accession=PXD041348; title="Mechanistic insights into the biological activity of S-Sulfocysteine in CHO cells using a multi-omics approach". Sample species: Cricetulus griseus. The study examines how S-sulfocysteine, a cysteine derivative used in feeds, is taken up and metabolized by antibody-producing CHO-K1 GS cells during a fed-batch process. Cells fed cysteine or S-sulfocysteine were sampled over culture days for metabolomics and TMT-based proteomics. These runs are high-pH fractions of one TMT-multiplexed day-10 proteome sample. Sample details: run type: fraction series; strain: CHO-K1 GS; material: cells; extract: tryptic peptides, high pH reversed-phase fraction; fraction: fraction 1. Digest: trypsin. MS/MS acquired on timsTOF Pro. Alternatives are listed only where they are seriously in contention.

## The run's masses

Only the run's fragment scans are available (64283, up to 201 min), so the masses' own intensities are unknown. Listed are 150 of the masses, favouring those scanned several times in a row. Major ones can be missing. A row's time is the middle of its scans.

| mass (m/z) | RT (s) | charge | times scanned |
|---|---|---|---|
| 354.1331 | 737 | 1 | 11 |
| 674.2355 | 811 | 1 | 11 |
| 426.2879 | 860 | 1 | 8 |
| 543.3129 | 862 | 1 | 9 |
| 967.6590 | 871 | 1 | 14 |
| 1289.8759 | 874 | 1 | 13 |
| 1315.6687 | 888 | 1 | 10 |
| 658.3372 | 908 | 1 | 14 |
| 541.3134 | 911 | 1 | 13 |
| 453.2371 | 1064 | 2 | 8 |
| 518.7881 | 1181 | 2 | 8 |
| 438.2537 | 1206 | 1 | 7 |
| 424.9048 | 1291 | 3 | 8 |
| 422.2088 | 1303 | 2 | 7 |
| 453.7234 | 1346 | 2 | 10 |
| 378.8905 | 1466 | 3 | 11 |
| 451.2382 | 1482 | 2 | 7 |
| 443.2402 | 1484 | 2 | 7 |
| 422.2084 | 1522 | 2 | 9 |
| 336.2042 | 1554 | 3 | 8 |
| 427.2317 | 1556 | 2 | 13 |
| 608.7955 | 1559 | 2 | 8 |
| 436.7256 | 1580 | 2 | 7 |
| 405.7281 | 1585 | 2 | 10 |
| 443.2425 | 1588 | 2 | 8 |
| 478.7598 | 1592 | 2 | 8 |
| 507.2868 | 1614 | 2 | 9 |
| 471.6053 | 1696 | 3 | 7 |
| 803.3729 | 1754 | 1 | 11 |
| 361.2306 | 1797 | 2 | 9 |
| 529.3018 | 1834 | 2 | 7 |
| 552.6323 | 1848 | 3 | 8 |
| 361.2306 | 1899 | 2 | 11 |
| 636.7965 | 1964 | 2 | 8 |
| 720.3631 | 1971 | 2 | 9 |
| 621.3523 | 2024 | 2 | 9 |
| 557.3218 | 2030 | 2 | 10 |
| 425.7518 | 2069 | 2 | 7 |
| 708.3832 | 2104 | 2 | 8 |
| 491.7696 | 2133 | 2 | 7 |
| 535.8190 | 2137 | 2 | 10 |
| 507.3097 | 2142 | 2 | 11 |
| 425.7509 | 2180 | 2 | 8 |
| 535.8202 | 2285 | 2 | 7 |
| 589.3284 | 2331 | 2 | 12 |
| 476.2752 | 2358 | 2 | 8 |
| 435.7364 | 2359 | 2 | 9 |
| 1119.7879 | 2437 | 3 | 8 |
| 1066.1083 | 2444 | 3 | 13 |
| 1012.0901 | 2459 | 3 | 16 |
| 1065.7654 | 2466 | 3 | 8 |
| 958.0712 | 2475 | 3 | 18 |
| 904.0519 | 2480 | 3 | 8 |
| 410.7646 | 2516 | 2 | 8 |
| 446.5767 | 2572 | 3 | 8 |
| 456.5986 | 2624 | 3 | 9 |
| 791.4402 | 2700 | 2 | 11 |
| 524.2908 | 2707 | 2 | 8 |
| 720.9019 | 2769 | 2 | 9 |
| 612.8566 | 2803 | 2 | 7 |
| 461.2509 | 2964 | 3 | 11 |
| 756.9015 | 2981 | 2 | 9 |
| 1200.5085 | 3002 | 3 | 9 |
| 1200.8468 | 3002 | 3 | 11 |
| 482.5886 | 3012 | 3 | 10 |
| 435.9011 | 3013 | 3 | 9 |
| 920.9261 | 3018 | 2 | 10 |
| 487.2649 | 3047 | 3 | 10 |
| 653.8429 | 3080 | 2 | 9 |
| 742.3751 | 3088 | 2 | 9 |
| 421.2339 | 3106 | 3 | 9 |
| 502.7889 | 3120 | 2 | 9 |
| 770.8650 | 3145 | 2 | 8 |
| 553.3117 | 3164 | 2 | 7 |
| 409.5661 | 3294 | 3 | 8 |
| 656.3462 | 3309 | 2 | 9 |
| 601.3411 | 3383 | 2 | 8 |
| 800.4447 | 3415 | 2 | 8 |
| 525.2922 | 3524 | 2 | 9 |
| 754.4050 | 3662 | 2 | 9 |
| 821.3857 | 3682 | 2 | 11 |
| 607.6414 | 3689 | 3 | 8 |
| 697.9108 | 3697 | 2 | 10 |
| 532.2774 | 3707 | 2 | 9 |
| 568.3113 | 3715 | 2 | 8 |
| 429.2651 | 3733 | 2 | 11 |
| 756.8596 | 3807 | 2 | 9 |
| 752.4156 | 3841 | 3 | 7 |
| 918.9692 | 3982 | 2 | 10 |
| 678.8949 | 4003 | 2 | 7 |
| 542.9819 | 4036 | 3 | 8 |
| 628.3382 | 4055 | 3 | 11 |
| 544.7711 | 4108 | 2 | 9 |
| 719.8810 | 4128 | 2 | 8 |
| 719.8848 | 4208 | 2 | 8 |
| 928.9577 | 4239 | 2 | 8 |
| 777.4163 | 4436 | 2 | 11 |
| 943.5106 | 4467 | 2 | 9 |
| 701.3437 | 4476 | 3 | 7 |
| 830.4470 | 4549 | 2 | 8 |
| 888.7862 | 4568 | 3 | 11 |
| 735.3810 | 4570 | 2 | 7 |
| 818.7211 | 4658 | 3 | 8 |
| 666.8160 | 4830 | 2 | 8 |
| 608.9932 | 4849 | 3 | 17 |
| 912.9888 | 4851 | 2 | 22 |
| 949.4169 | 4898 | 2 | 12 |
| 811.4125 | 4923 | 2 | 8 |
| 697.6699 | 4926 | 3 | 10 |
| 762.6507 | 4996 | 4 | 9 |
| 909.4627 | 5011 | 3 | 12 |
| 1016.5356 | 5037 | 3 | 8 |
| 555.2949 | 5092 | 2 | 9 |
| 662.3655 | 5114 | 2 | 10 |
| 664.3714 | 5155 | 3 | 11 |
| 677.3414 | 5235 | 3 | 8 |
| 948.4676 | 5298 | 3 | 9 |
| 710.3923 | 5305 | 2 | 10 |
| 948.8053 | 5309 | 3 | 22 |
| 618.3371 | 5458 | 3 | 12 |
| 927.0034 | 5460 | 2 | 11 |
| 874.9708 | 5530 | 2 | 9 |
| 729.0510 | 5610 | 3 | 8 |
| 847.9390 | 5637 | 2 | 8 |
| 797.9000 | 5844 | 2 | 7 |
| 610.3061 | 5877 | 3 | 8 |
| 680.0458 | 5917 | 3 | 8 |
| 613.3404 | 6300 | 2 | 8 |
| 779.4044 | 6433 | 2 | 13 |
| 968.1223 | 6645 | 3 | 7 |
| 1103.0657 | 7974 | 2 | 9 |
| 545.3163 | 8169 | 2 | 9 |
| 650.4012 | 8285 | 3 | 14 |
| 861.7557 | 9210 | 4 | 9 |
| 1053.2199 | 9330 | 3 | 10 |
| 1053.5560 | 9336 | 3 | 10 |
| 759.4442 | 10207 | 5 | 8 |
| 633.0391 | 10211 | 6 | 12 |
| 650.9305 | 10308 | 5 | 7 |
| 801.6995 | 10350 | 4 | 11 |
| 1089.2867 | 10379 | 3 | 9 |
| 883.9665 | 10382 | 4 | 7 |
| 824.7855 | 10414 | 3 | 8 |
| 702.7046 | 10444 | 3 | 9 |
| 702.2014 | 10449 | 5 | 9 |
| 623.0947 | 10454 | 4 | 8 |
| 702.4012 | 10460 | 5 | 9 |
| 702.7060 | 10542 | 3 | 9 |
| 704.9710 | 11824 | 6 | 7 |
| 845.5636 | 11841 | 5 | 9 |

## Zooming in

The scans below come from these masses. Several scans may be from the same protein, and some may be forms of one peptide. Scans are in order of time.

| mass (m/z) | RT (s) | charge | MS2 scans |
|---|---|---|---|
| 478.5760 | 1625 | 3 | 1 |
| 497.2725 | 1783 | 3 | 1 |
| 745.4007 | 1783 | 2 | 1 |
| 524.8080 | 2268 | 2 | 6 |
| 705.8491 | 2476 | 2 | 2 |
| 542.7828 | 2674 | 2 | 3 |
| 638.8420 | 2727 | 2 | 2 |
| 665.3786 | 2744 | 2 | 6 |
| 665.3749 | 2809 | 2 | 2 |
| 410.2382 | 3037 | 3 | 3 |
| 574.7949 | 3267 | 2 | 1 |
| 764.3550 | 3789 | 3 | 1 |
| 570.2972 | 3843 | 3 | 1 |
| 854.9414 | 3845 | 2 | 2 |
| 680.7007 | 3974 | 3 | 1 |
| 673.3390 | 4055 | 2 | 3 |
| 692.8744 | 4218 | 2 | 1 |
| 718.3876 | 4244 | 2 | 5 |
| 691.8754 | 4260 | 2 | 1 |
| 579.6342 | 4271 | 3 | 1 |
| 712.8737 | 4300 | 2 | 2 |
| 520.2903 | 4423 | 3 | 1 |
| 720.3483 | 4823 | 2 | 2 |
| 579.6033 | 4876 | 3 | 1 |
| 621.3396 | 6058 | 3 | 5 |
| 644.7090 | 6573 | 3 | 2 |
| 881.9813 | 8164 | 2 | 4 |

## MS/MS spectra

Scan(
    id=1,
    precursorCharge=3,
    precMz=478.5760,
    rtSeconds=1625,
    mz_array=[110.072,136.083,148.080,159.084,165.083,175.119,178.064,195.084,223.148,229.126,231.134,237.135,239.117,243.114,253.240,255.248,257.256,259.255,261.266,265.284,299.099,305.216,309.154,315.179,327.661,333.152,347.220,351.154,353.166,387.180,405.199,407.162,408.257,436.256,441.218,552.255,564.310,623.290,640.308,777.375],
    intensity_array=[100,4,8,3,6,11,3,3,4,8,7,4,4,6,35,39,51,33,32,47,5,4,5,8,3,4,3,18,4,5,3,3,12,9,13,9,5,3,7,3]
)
Fragment matches:
y1: 175.119
y3: 441.218
y5: 640.308
b1: 436.256
b2: 564.310
y4-17: 552.255
y5-17: 623.290
b4-17: 777.375
a1: 408.257
imm H: 110.072
Peptide call: [TMTpro]-MQTEAQHER (prob. 99%)

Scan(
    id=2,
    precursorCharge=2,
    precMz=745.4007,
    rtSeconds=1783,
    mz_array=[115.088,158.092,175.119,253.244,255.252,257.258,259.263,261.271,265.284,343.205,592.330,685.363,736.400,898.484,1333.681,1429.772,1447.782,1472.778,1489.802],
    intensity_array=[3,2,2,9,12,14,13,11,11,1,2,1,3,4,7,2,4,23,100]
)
Fragment matches:
y1: 175.119
y6: 685.363
y8: 898.484
b3: 592.330
y1-17: 158.092
prec-18(2+): 736.400
prec: 1489.802
Peptide call: [TMTpro]-TADGRPQEVGR (prob. 90%)

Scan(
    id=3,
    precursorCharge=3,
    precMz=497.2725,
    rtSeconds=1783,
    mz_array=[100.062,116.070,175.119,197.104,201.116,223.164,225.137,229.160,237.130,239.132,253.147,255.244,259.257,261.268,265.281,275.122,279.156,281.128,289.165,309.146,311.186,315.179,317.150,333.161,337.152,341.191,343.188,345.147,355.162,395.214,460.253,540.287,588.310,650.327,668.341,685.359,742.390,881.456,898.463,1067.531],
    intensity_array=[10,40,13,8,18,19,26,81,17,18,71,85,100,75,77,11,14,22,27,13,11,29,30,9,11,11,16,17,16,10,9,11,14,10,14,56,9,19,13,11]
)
Fragment matches:
y1: 175.119
y4: 460.253
y5: 588.310
y6: 685.359
y6(2+): 343.188
y6-17: 668.341
y8-17: 881.456
y10-17: 1067.531
Peptide call: [TMTpro]-TADGRPQEVGR (prob. 90%)

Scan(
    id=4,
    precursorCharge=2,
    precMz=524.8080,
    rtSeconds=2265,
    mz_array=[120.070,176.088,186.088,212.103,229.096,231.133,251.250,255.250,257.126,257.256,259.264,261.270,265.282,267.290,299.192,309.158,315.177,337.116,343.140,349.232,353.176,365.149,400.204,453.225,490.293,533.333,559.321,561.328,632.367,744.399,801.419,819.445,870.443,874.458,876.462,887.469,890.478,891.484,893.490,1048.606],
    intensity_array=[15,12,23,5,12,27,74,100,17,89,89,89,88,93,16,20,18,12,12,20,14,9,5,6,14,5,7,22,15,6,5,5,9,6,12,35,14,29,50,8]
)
Fragment matches:
y5: 559.321
b2: 490.293
b3: 561.328
b4: 632.367
a3: 533.333
prec: 1048.606
Peptide call: [TMTpro]-GQAALER (prob. 90%)

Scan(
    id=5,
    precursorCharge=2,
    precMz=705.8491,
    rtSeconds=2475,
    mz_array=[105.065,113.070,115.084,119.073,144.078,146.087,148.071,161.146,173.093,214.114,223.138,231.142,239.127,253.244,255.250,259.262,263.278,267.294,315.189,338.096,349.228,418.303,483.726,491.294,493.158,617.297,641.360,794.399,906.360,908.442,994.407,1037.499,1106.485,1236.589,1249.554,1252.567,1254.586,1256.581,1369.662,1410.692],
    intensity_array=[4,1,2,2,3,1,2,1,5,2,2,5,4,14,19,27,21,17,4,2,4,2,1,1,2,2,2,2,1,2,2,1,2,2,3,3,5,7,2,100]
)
Fragment matches:
y5: 617.297
y7: 906.360
b1: 418.303
b4: 794.399
b5: 908.442
b6: 1037.499
b8: 1236.589
prec: 1410.692
Peptide call: [TMTpro]-ISC[Carbamidomethyl]ENEQAR (prob. 90%)

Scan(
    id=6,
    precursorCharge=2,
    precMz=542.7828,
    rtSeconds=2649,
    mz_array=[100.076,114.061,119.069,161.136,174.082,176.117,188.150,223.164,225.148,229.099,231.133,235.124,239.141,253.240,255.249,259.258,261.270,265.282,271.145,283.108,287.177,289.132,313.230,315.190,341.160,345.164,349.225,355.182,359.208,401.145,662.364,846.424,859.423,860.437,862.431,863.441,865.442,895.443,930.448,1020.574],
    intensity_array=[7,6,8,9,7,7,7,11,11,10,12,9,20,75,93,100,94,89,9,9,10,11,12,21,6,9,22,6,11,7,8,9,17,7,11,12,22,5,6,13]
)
Fragment matches: none
Peptide call: not identified

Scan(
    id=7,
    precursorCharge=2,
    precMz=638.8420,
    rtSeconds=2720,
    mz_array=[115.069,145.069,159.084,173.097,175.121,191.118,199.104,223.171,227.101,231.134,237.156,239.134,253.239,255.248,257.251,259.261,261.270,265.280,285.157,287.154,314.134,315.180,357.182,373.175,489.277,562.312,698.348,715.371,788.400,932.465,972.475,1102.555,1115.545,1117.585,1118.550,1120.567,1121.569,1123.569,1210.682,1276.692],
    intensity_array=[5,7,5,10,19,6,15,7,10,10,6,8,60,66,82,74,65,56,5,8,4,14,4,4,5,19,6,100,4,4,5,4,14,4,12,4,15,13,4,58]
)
Fragment matches:
y1: 175.121
y5: 489.277
y7: 715.371
b3: 562.312
b5: 788.400
b7: 932.465
b9: 1102.555
y7-17: 698.348
Peptide call: [TMTpro]-AADPESGVAR (prob. 90%)

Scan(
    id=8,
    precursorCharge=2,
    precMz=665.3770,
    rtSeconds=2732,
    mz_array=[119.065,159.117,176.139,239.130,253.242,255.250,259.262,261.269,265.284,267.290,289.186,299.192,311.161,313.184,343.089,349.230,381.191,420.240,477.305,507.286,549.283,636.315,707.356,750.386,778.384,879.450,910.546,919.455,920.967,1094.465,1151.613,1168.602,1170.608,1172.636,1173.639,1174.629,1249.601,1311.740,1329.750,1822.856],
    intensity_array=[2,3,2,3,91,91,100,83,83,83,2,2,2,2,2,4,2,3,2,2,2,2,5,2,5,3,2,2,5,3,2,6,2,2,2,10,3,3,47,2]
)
Fragment matches:
b1: 420.240
b2: 549.283
b3: 636.315
b4: 707.356
b5: 778.384
b6: 879.450
prec: 1329.750
Peptide call: [TMTpro]-DESAATK[TMTpro] (prob. 90%)

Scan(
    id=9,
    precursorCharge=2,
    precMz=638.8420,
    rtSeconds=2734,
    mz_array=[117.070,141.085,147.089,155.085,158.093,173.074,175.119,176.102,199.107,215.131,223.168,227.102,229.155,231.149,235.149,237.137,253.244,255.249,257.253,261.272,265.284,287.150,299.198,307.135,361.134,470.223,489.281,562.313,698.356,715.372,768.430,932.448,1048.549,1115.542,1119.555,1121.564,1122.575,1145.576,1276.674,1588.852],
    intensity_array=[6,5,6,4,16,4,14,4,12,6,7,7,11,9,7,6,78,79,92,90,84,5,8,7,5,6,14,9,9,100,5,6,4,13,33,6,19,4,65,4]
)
Same precursor as scan 7 and at about the same time. Recurring here: that scan's b3, b7, y1, y5 and y7.
Fragment matches:
y1: 175.119
y5: 489.281
y7: 715.372
b3: 562.313
b7: 932.448
y1-17: 158.093
y7-17: 698.356
prec: 1276.674
Peptide call: [TMTpro]-AADPESGVAR (prob. 90%)

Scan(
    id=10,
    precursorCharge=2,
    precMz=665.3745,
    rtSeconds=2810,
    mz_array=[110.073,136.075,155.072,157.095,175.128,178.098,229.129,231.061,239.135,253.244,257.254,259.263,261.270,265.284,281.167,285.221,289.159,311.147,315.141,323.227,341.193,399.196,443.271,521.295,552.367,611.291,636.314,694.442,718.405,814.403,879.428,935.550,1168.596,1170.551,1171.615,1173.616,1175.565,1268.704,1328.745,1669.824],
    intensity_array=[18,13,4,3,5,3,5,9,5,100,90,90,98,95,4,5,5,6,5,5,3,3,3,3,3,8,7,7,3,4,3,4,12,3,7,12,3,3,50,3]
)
Fragment matches:
y2: 552.367
y4: 694.442
b3: 636.314
b6: 879.428
a2: 521.295
Peptide call: [TMTpro]-DESAATK[TMTpro] (prob. 90%)

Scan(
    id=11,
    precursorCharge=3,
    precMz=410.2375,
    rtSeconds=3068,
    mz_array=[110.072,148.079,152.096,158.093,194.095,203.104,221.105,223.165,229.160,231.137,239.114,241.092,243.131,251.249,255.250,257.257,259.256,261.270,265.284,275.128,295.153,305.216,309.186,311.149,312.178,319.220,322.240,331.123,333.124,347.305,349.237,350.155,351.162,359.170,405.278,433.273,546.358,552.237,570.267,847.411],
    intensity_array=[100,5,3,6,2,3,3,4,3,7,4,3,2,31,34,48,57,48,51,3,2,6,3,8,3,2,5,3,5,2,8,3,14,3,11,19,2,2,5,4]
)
Fragment matches:
y2: 312.178
y4: 570.267
b1: 433.273
b2: 546.358
y1-17: 158.093
y2-17: 295.153
y2-17(2+): 148.079
a1: 405.278
imm H: 110.072
cleaved tag: 305.216
Peptide call: [TMTpro]-QLLEEHR (prob. 90%)

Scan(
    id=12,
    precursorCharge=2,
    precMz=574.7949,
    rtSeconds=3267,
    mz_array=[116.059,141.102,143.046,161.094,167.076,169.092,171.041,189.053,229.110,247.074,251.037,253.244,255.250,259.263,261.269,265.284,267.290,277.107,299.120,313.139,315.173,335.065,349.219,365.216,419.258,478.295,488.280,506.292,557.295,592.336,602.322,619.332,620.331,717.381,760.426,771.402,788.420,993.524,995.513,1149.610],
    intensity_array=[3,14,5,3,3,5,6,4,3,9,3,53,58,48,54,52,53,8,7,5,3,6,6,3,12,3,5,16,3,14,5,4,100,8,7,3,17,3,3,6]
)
Fragment matches:
b1: 419.258
b2: 506.292
b3: 620.331
b4: 717.381
b5: 788.420
b2-18: 488.280
b3-18: 602.322
b5-17: 771.402
a2: 478.295
a3: 592.336
a5: 760.426
Peptide call: [TMTpro]-NSNPALND (prob. 95%)

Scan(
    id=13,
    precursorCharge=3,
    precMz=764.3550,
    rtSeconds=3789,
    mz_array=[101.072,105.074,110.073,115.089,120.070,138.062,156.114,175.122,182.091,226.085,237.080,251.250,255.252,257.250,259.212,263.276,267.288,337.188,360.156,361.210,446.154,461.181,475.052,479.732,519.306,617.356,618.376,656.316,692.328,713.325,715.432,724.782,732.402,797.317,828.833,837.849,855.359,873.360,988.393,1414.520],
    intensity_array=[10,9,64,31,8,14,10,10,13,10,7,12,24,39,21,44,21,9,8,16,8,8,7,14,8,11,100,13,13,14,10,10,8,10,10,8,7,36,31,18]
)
Fragment matches:
y1: 175.122
y6: 656.316
y7: 713.325
y8: 873.360
y9: 988.393
y13(2+): 724.782
b2: 519.306
b3: 618.376
b4: 715.432
y3-17: 360.156
y8-18: 855.359
y15-17(2+): 828.833
int. NSC[Carbamidomethyl]V: 461.181
imm Q: 101.072
imm H: 110.073
Peptide call: [TMTpro]-VDVPQNSC[Carbamidomethyl]VDC[Carbamidomethyl]GAAHSDR (prob. 99%)

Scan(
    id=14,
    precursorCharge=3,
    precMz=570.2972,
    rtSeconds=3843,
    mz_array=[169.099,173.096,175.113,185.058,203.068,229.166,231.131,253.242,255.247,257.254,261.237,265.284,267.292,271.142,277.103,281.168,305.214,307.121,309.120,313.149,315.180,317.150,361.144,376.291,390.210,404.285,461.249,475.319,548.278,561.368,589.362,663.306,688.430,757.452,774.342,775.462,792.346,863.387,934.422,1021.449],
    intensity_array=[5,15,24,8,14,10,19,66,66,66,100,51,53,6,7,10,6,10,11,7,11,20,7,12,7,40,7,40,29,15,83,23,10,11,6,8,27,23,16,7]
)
Fragment matches:
y3: 390.210
y4: 461.249
y5: 548.278
y6: 663.306
y7: 792.346
y8: 863.387
y9: 934.422
y10: 1021.449
b1: 404.285
b2: 475.319
b3: 589.362
b4: 688.430
b5: 775.462
y7-18: 774.342
b5-18: 757.452
a1: 376.291
a3: 561.368
int. DS: 203.068
cleaved tag: 305.214
Peptide call: [TMTpro]-VANVSAAEDSASQR (prob. 99%)

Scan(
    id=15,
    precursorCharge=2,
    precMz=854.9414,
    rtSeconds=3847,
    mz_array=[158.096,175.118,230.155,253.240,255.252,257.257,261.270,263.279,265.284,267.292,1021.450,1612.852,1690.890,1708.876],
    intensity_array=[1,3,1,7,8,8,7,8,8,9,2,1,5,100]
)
Fragment matches:
y1: 175.118
y10: 1021.450
prec: 1708.876
Peptide call: [TMTpro]-VANVSAAEDSASQR (prob. 60%); anything else (prob. 40%)

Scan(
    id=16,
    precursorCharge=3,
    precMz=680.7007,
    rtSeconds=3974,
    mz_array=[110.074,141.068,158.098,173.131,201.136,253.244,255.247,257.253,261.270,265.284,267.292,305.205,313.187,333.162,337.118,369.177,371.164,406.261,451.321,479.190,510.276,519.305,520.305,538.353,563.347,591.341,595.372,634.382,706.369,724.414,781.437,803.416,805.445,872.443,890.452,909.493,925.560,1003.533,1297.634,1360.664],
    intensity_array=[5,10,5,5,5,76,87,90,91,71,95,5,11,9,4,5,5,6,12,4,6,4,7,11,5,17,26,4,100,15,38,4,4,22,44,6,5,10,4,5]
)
Fragment matches:
y1: 451.321
y2: 538.353
y3: 595.372
y4: 724.414
y5: 781.437
y6: 909.493
b1: 406.261
b3: 520.305
b4: 591.341
b5: 706.369
b6: 803.416
b7: 890.452
b8: 1003.533
y7-18(2+): 510.276
b7-18: 872.443
a4: 563.347
Peptide call: [TMTpro]-TGGADPSLQQGEGSK[TMTpro] (prob. 99%)

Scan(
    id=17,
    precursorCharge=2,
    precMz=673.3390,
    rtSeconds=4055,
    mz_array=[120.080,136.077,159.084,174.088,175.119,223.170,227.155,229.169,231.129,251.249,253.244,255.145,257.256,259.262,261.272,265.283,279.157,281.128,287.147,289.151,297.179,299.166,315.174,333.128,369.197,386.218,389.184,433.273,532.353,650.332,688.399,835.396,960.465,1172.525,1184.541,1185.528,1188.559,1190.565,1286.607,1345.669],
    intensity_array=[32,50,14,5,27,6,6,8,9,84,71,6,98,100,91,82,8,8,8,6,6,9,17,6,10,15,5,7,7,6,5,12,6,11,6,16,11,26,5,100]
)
Fragment matches:
y1: 175.119
y3: 386.218
y6(2+): 389.184
b5: 960.465
y2-17: 255.145
a3: 688.399
prec: 1345.669
imm F: 120.080
imm Y: 136.077
Peptide call: [TMTpro]-TYFEDNPR (prob. 90%)

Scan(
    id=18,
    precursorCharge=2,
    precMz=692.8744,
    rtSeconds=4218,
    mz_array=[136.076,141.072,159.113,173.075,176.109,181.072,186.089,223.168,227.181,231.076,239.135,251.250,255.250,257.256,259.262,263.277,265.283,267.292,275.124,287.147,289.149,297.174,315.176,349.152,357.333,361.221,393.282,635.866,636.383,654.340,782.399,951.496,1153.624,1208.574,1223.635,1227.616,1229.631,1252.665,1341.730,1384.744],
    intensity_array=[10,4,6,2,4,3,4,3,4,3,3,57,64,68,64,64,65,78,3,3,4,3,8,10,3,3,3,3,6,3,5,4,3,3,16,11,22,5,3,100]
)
Fragment matches:
y3: 361.221
y8: 951.496
b3: 654.340
b4: 782.399
prec: 1384.744
imm Y: 136.076
Peptide call: [TMTpro]-EYGQIESVR (prob. 90%)

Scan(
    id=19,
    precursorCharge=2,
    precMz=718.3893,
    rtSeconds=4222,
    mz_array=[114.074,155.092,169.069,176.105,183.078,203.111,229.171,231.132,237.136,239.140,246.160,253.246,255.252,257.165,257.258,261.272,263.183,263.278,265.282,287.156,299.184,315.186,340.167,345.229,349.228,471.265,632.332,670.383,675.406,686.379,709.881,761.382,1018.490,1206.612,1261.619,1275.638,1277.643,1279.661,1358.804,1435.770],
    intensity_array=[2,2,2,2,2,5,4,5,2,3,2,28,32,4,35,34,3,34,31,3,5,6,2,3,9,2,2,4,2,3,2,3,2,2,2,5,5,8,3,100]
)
Fragment matches:
y2: 246.160
y6: 632.332
y7: 761.382
y9: 1018.490
b3: 675.406
y4-17: 471.265
prec-17(2+): 709.881
Peptide call: [TMTpro]-LQEEGSLEAR (prob. 90%)

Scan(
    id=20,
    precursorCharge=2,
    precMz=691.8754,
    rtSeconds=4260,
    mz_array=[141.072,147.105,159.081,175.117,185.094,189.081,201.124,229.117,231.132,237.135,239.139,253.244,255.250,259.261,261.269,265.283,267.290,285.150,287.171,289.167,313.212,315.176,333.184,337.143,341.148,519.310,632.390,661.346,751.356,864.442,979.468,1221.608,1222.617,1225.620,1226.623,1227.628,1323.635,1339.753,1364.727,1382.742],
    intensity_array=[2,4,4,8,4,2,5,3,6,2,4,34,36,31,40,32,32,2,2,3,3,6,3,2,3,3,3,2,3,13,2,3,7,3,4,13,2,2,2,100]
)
Fragment matches:
y1: 175.117
y7: 751.356
y8: 864.442
y9: 979.468
b2: 519.310
b3: 632.390
prec: 1382.742
Peptide call: [TMTpro]-VDLASETTSR (prob. 90%)

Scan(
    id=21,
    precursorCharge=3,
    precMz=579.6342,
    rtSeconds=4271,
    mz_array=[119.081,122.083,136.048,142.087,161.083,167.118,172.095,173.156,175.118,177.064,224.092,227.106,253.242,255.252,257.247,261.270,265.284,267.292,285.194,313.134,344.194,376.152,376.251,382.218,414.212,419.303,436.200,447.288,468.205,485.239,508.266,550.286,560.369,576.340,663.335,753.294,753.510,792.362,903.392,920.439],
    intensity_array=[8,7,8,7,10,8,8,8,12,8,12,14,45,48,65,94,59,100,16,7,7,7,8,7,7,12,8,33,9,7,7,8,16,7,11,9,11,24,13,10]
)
Fragment matches:
y1: 175.118
y3: 436.200
y5: 663.335
y6: 792.362
y7: 920.439
b1: 376.251
b2: 447.288
b3: 560.369
y7-17: 903.392
Peptide call: [TMTpro]-AALQEQENLC[Carbamidomethyl]TR (prob. 99%)

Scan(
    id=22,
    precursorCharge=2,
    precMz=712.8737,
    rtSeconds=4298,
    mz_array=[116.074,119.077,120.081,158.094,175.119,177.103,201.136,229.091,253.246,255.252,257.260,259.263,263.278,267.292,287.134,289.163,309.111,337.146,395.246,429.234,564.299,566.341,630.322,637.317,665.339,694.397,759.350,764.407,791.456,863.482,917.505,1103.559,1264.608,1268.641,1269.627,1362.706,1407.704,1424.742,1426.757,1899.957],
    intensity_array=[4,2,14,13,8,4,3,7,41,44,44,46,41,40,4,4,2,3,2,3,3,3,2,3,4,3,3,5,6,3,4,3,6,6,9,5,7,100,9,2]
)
Fragment matches:
y1: 175.119
b6: 917.505
b8: 1103.559
y1-17: 158.094
prec: 1424.742
imm F: 120.081
Peptide call: [TMTpro]-NGAQIEEGFR (prob. 90%)

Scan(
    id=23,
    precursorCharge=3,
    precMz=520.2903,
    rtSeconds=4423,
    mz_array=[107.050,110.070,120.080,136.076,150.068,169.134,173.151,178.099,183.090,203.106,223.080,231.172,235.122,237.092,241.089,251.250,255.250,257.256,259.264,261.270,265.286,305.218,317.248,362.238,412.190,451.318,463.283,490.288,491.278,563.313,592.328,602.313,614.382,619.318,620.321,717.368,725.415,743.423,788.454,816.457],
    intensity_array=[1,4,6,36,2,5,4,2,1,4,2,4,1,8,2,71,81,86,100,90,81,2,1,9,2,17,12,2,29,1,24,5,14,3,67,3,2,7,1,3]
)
Fragment matches:
y1: 451.318
y2: 614.382
y3: 743.423
b1: 362.238
b2: 491.278
b3: 620.321
b4: 717.368
y3-18: 725.415
b3-18: 602.313
a2: 463.283
a3: 592.328
imm Y: 136.076
Peptide call: [TMTpro]-GEEPVEYK[TMTpro] (prob. 99%)

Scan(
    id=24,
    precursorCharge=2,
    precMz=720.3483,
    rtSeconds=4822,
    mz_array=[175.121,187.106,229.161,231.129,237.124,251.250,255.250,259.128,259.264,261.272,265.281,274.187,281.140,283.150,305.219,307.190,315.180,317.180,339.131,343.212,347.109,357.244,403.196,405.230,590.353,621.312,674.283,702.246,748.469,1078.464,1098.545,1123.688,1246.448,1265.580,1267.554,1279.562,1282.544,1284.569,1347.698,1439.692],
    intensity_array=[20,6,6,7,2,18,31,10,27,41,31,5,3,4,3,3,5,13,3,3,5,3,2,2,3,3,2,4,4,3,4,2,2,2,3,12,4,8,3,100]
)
Fragment matches:
y1: 175.121
y2: 274.187
y8: 1078.464
b3: 590.353
b8: 1265.580
prec: 1439.692
Peptide call: [TMTpro]-GEVWC[Carbamidomethyl]DDVR (prob. 90%)

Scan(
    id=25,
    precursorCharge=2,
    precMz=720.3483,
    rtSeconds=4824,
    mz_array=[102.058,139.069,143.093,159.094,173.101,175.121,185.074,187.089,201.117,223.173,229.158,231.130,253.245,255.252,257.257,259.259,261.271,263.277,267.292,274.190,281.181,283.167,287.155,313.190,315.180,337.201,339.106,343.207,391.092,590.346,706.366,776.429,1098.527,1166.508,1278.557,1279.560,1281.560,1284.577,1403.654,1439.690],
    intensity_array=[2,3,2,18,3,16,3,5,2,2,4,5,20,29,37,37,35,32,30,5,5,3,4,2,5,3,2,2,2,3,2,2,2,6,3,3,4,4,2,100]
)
The same precursor as scan 24 and at about the same time. The peaks in common include scan 24's b3, y1 and y2.
Fragment matches:
y1: 175.121
y2: 274.190
b3: 590.346
b4: 776.429
b7: 1166.508
prec: 1439.690
imm W: 159.094
Peptide call: [TMTpro]-GEVWC[Carbamidomethyl]DDVR (prob. 90%)

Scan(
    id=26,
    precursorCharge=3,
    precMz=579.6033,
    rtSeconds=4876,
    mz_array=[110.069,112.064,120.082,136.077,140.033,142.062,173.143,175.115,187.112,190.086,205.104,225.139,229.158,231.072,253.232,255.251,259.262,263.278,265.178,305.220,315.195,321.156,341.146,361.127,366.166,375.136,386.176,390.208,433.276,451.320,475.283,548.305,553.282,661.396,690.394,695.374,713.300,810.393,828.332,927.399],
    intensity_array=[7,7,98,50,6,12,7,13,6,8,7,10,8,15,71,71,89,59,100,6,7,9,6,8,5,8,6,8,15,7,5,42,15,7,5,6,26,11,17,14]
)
Fragment matches:
y3: 390.208
y4: 553.282
y5: 713.300
y6: 828.332
y7: 927.399
b1: 433.276
b2: 548.305
b3: 695.374
b4: 810.393
int. VDC[Carbamidomethyl]: 375.136
imm F: 120.082
imm Y: 136.077
Peptide call: [TMTpro]-QDFDVDC[Carbamidomethyl]YSQR (prob. 99%)

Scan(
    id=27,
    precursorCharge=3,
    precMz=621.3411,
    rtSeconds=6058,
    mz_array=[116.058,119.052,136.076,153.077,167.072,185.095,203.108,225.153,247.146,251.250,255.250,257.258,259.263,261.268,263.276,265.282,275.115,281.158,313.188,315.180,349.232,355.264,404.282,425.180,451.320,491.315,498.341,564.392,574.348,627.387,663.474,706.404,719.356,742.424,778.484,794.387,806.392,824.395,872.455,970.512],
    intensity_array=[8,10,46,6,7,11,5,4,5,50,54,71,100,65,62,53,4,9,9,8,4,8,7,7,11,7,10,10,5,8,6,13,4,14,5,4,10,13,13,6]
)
Fragment matches: none
Peptide call: unassigned

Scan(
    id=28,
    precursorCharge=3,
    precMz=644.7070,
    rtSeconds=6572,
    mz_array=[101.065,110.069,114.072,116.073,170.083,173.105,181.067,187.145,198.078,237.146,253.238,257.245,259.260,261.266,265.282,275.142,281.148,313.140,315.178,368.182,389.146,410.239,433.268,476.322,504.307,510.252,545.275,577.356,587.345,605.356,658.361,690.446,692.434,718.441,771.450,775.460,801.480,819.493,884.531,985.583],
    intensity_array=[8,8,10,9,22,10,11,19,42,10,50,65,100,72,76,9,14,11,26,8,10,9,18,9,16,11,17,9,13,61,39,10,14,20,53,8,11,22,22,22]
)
Fragment matches:
y5: 545.275
y6: 658.361
y7: 771.450
y8: 884.531
y9: 985.583
b1: 433.268
b2: 504.307
b3: 605.356
b4: 718.441
b5: 819.493
b3-18: 587.345
b5-18: 801.480
a2: 476.322
a3: 577.356
a4: 690.446
Peptide call: [TMTpro]-QATLTQTLLIQNGAR (prob. 99%)

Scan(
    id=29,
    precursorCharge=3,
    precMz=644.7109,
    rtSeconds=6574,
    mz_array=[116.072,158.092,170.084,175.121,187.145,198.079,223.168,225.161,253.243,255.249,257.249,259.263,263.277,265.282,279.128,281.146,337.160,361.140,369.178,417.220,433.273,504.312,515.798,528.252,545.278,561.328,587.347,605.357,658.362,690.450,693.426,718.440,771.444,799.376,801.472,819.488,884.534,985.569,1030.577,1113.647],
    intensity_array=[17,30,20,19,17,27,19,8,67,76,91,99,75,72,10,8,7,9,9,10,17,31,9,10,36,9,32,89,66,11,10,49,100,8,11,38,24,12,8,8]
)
The same precursor as scan 28 and at about the same time. Shared peaks include scan 28's b3, b4, b5, y5, y6, y7, y8 and y9.
Fragment matches:
y1: 175.121
y4: 417.220
y5: 545.278
y6: 658.362
y7: 771.444
y8: 884.534
y9: 985.569
b1: 433.273
b2: 504.312
b3: 605.357
b4: 718.440
b5: 819.488
y1-17: 158.092
y5-17: 528.252
b3-18: 587.347
b5-18: 801.472
b7-18: 1030.577
a4: 690.450
Peptide call: [TMTpro]-QATLTQTLLIQNGAR (prob. 99%)

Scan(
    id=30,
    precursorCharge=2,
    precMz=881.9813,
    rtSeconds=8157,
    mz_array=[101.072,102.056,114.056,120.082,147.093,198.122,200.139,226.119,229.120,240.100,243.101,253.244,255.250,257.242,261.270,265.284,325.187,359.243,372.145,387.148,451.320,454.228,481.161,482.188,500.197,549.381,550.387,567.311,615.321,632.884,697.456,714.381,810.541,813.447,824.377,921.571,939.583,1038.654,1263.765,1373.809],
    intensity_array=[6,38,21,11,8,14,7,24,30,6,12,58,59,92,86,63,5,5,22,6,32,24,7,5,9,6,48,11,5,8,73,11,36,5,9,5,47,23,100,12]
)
Fragment matches:
y1: 451.320
y2: 550.387
y3: 697.456
y4: 810.541
y5: 939.583
y6: 1038.654
y8: 1263.765
b1: 114.056
b2: 243.101
b3: 372.145
b4: 500.197
b7: 824.377
y5-18: 921.571
y9-18: 1373.809
b4-18: 482.188
int. QP-28: 198.122
int. QP: 226.119
int. VE: 229.120
int. PQV: 325.187
int. EEQ: 387.148
int. PQVE: 454.228
int. PQVEL: 567.311
int. PQVELF: 714.381
imm Q: 101.072
imm E: 102.056
imm F: 120.082
Peptide call: [Acetyl]-AEEQPQVELFVK[TMTpro] (prob. 99%)

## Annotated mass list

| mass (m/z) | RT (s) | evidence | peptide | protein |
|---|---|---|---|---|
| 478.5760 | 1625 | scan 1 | [TMTpro]-MQTEAQHER | Taok3 |
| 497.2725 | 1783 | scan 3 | [TMTpro]-TADGRPQEVGR | Itga5 |
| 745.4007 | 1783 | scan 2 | [TMTpro]-TADGRPQEVGR | Itga5 |
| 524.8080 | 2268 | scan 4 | [TMTpro]-GQAALER | Rpl13a |
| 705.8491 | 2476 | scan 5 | [TMTpro]-ISC[Carbamidomethyl]ENEQAR | Ptpn12 |
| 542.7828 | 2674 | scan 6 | unassigned | - |
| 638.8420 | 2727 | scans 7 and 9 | [TMTpro]-AADPESGVAR | Ddx56 |
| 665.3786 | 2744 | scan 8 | [TMTpro]-DESAATK[TMTpro] | Rbm34 |
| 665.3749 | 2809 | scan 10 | [TMTpro]-DESAATK[TMTpro] | Rbm34 |
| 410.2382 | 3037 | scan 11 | [TMTpro]-QLLEEHR | Mipep |
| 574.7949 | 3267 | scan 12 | [TMTpro]-NSNPALND | Clic1 |
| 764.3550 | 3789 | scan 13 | [TMTpro]-VDVPQNSC[Carbamidomethyl]VDC[Carbamidomethyl]GAAHSDR | Ptpn12 |
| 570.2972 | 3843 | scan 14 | [TMTpro]-VANVSAAEDSASQR | Ddx56 |
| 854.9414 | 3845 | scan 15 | [TMTpro]-VANVSAAEDSASQR (uncertain) | Ddx56, if the peptide is right |
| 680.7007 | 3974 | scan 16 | [TMTpro]-TGGADPSLQQGEGSK[TMTpro] | Srp19 |
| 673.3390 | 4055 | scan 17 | [TMTpro]-TYFEDNPR | Ddx56 |
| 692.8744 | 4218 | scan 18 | [TMTpro]-EYGQIESVR | Rbm34 |
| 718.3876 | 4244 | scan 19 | [TMTpro]-LQEEGSLEAR | Coiled-coil domain-containing protein (A0A061INF8) |
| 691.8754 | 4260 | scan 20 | [TMTpro]-VDLASETTSR | Rbm34 |
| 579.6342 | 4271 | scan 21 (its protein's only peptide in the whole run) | [TMTpro]-AALQEQENLC[Carbamidomethyl]TR | Cep152 (rests on one peptide) |
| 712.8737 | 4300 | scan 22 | [TMTpro]-NGAQIEEGFR | Rbm34 |
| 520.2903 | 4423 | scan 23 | [TMTpro]-GEEPVEYK[TMTpro] | Itga5 |
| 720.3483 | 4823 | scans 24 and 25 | [TMTpro]-GEVWC[Carbamidomethyl]DDVR | Mipep |
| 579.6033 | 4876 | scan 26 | [TMTpro]-QDFDVDC[Carbamidomethyl]YSQR | Rapgef1 |
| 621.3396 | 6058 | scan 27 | unassigned | - |
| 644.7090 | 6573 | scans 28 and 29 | [TMTpro]-QATLTQTLLIQNGAR | Itga5 |
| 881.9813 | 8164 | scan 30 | [Acetyl]-AEEQPQVELFVK[TMTpro] | Clic1 |

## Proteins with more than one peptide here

- Scans 2, 3, 23, 28 and 29: 3 peptides of Integrin alpha-5 (Itga5, A0A061IJ01). These scans cover residues 133-140, 357-367 and 570-584 of its 1053 residues.
- Scans 5 and 13: 2 peptides of Tyrosine-protein phosphatase non-receptor type 12 (Ptpn12, A0A9J7F2A0). These scans cover residues 162-170 and 487-504 of its 776 residues.
- Scans 7, 9, 14 and 17: 3 peptides of Probable ATP-dependent RNA helicase DDX56 (Ddx56, G3HMB1). These scans cover residues 115-128, 338-347 and 461-468 of its 545 residues. Scan 15 may belong here too.
- Scans 8, 10, 18, 20 and 22: 4 peptides of RNA-binding protein 34 (Rbm34, A0A9J7GYA2). These scans cover residues 205-213, 250-256, 261-270 and 273-282 of its 425 residues.
- Scans 11, 24 and 25: 2 peptides of Mitochondrial intermediate peptidase (Mipep, G3H8R2). These scans cover residues 62-68 and 415-423 of its 718 residues.
- Scans 12 and 30: 2 peptides of Chloride intracellular channel protein (Clic1, A0A9J7HCK9). These scans cover residues 2-13 and 131-138 of its 252 residues.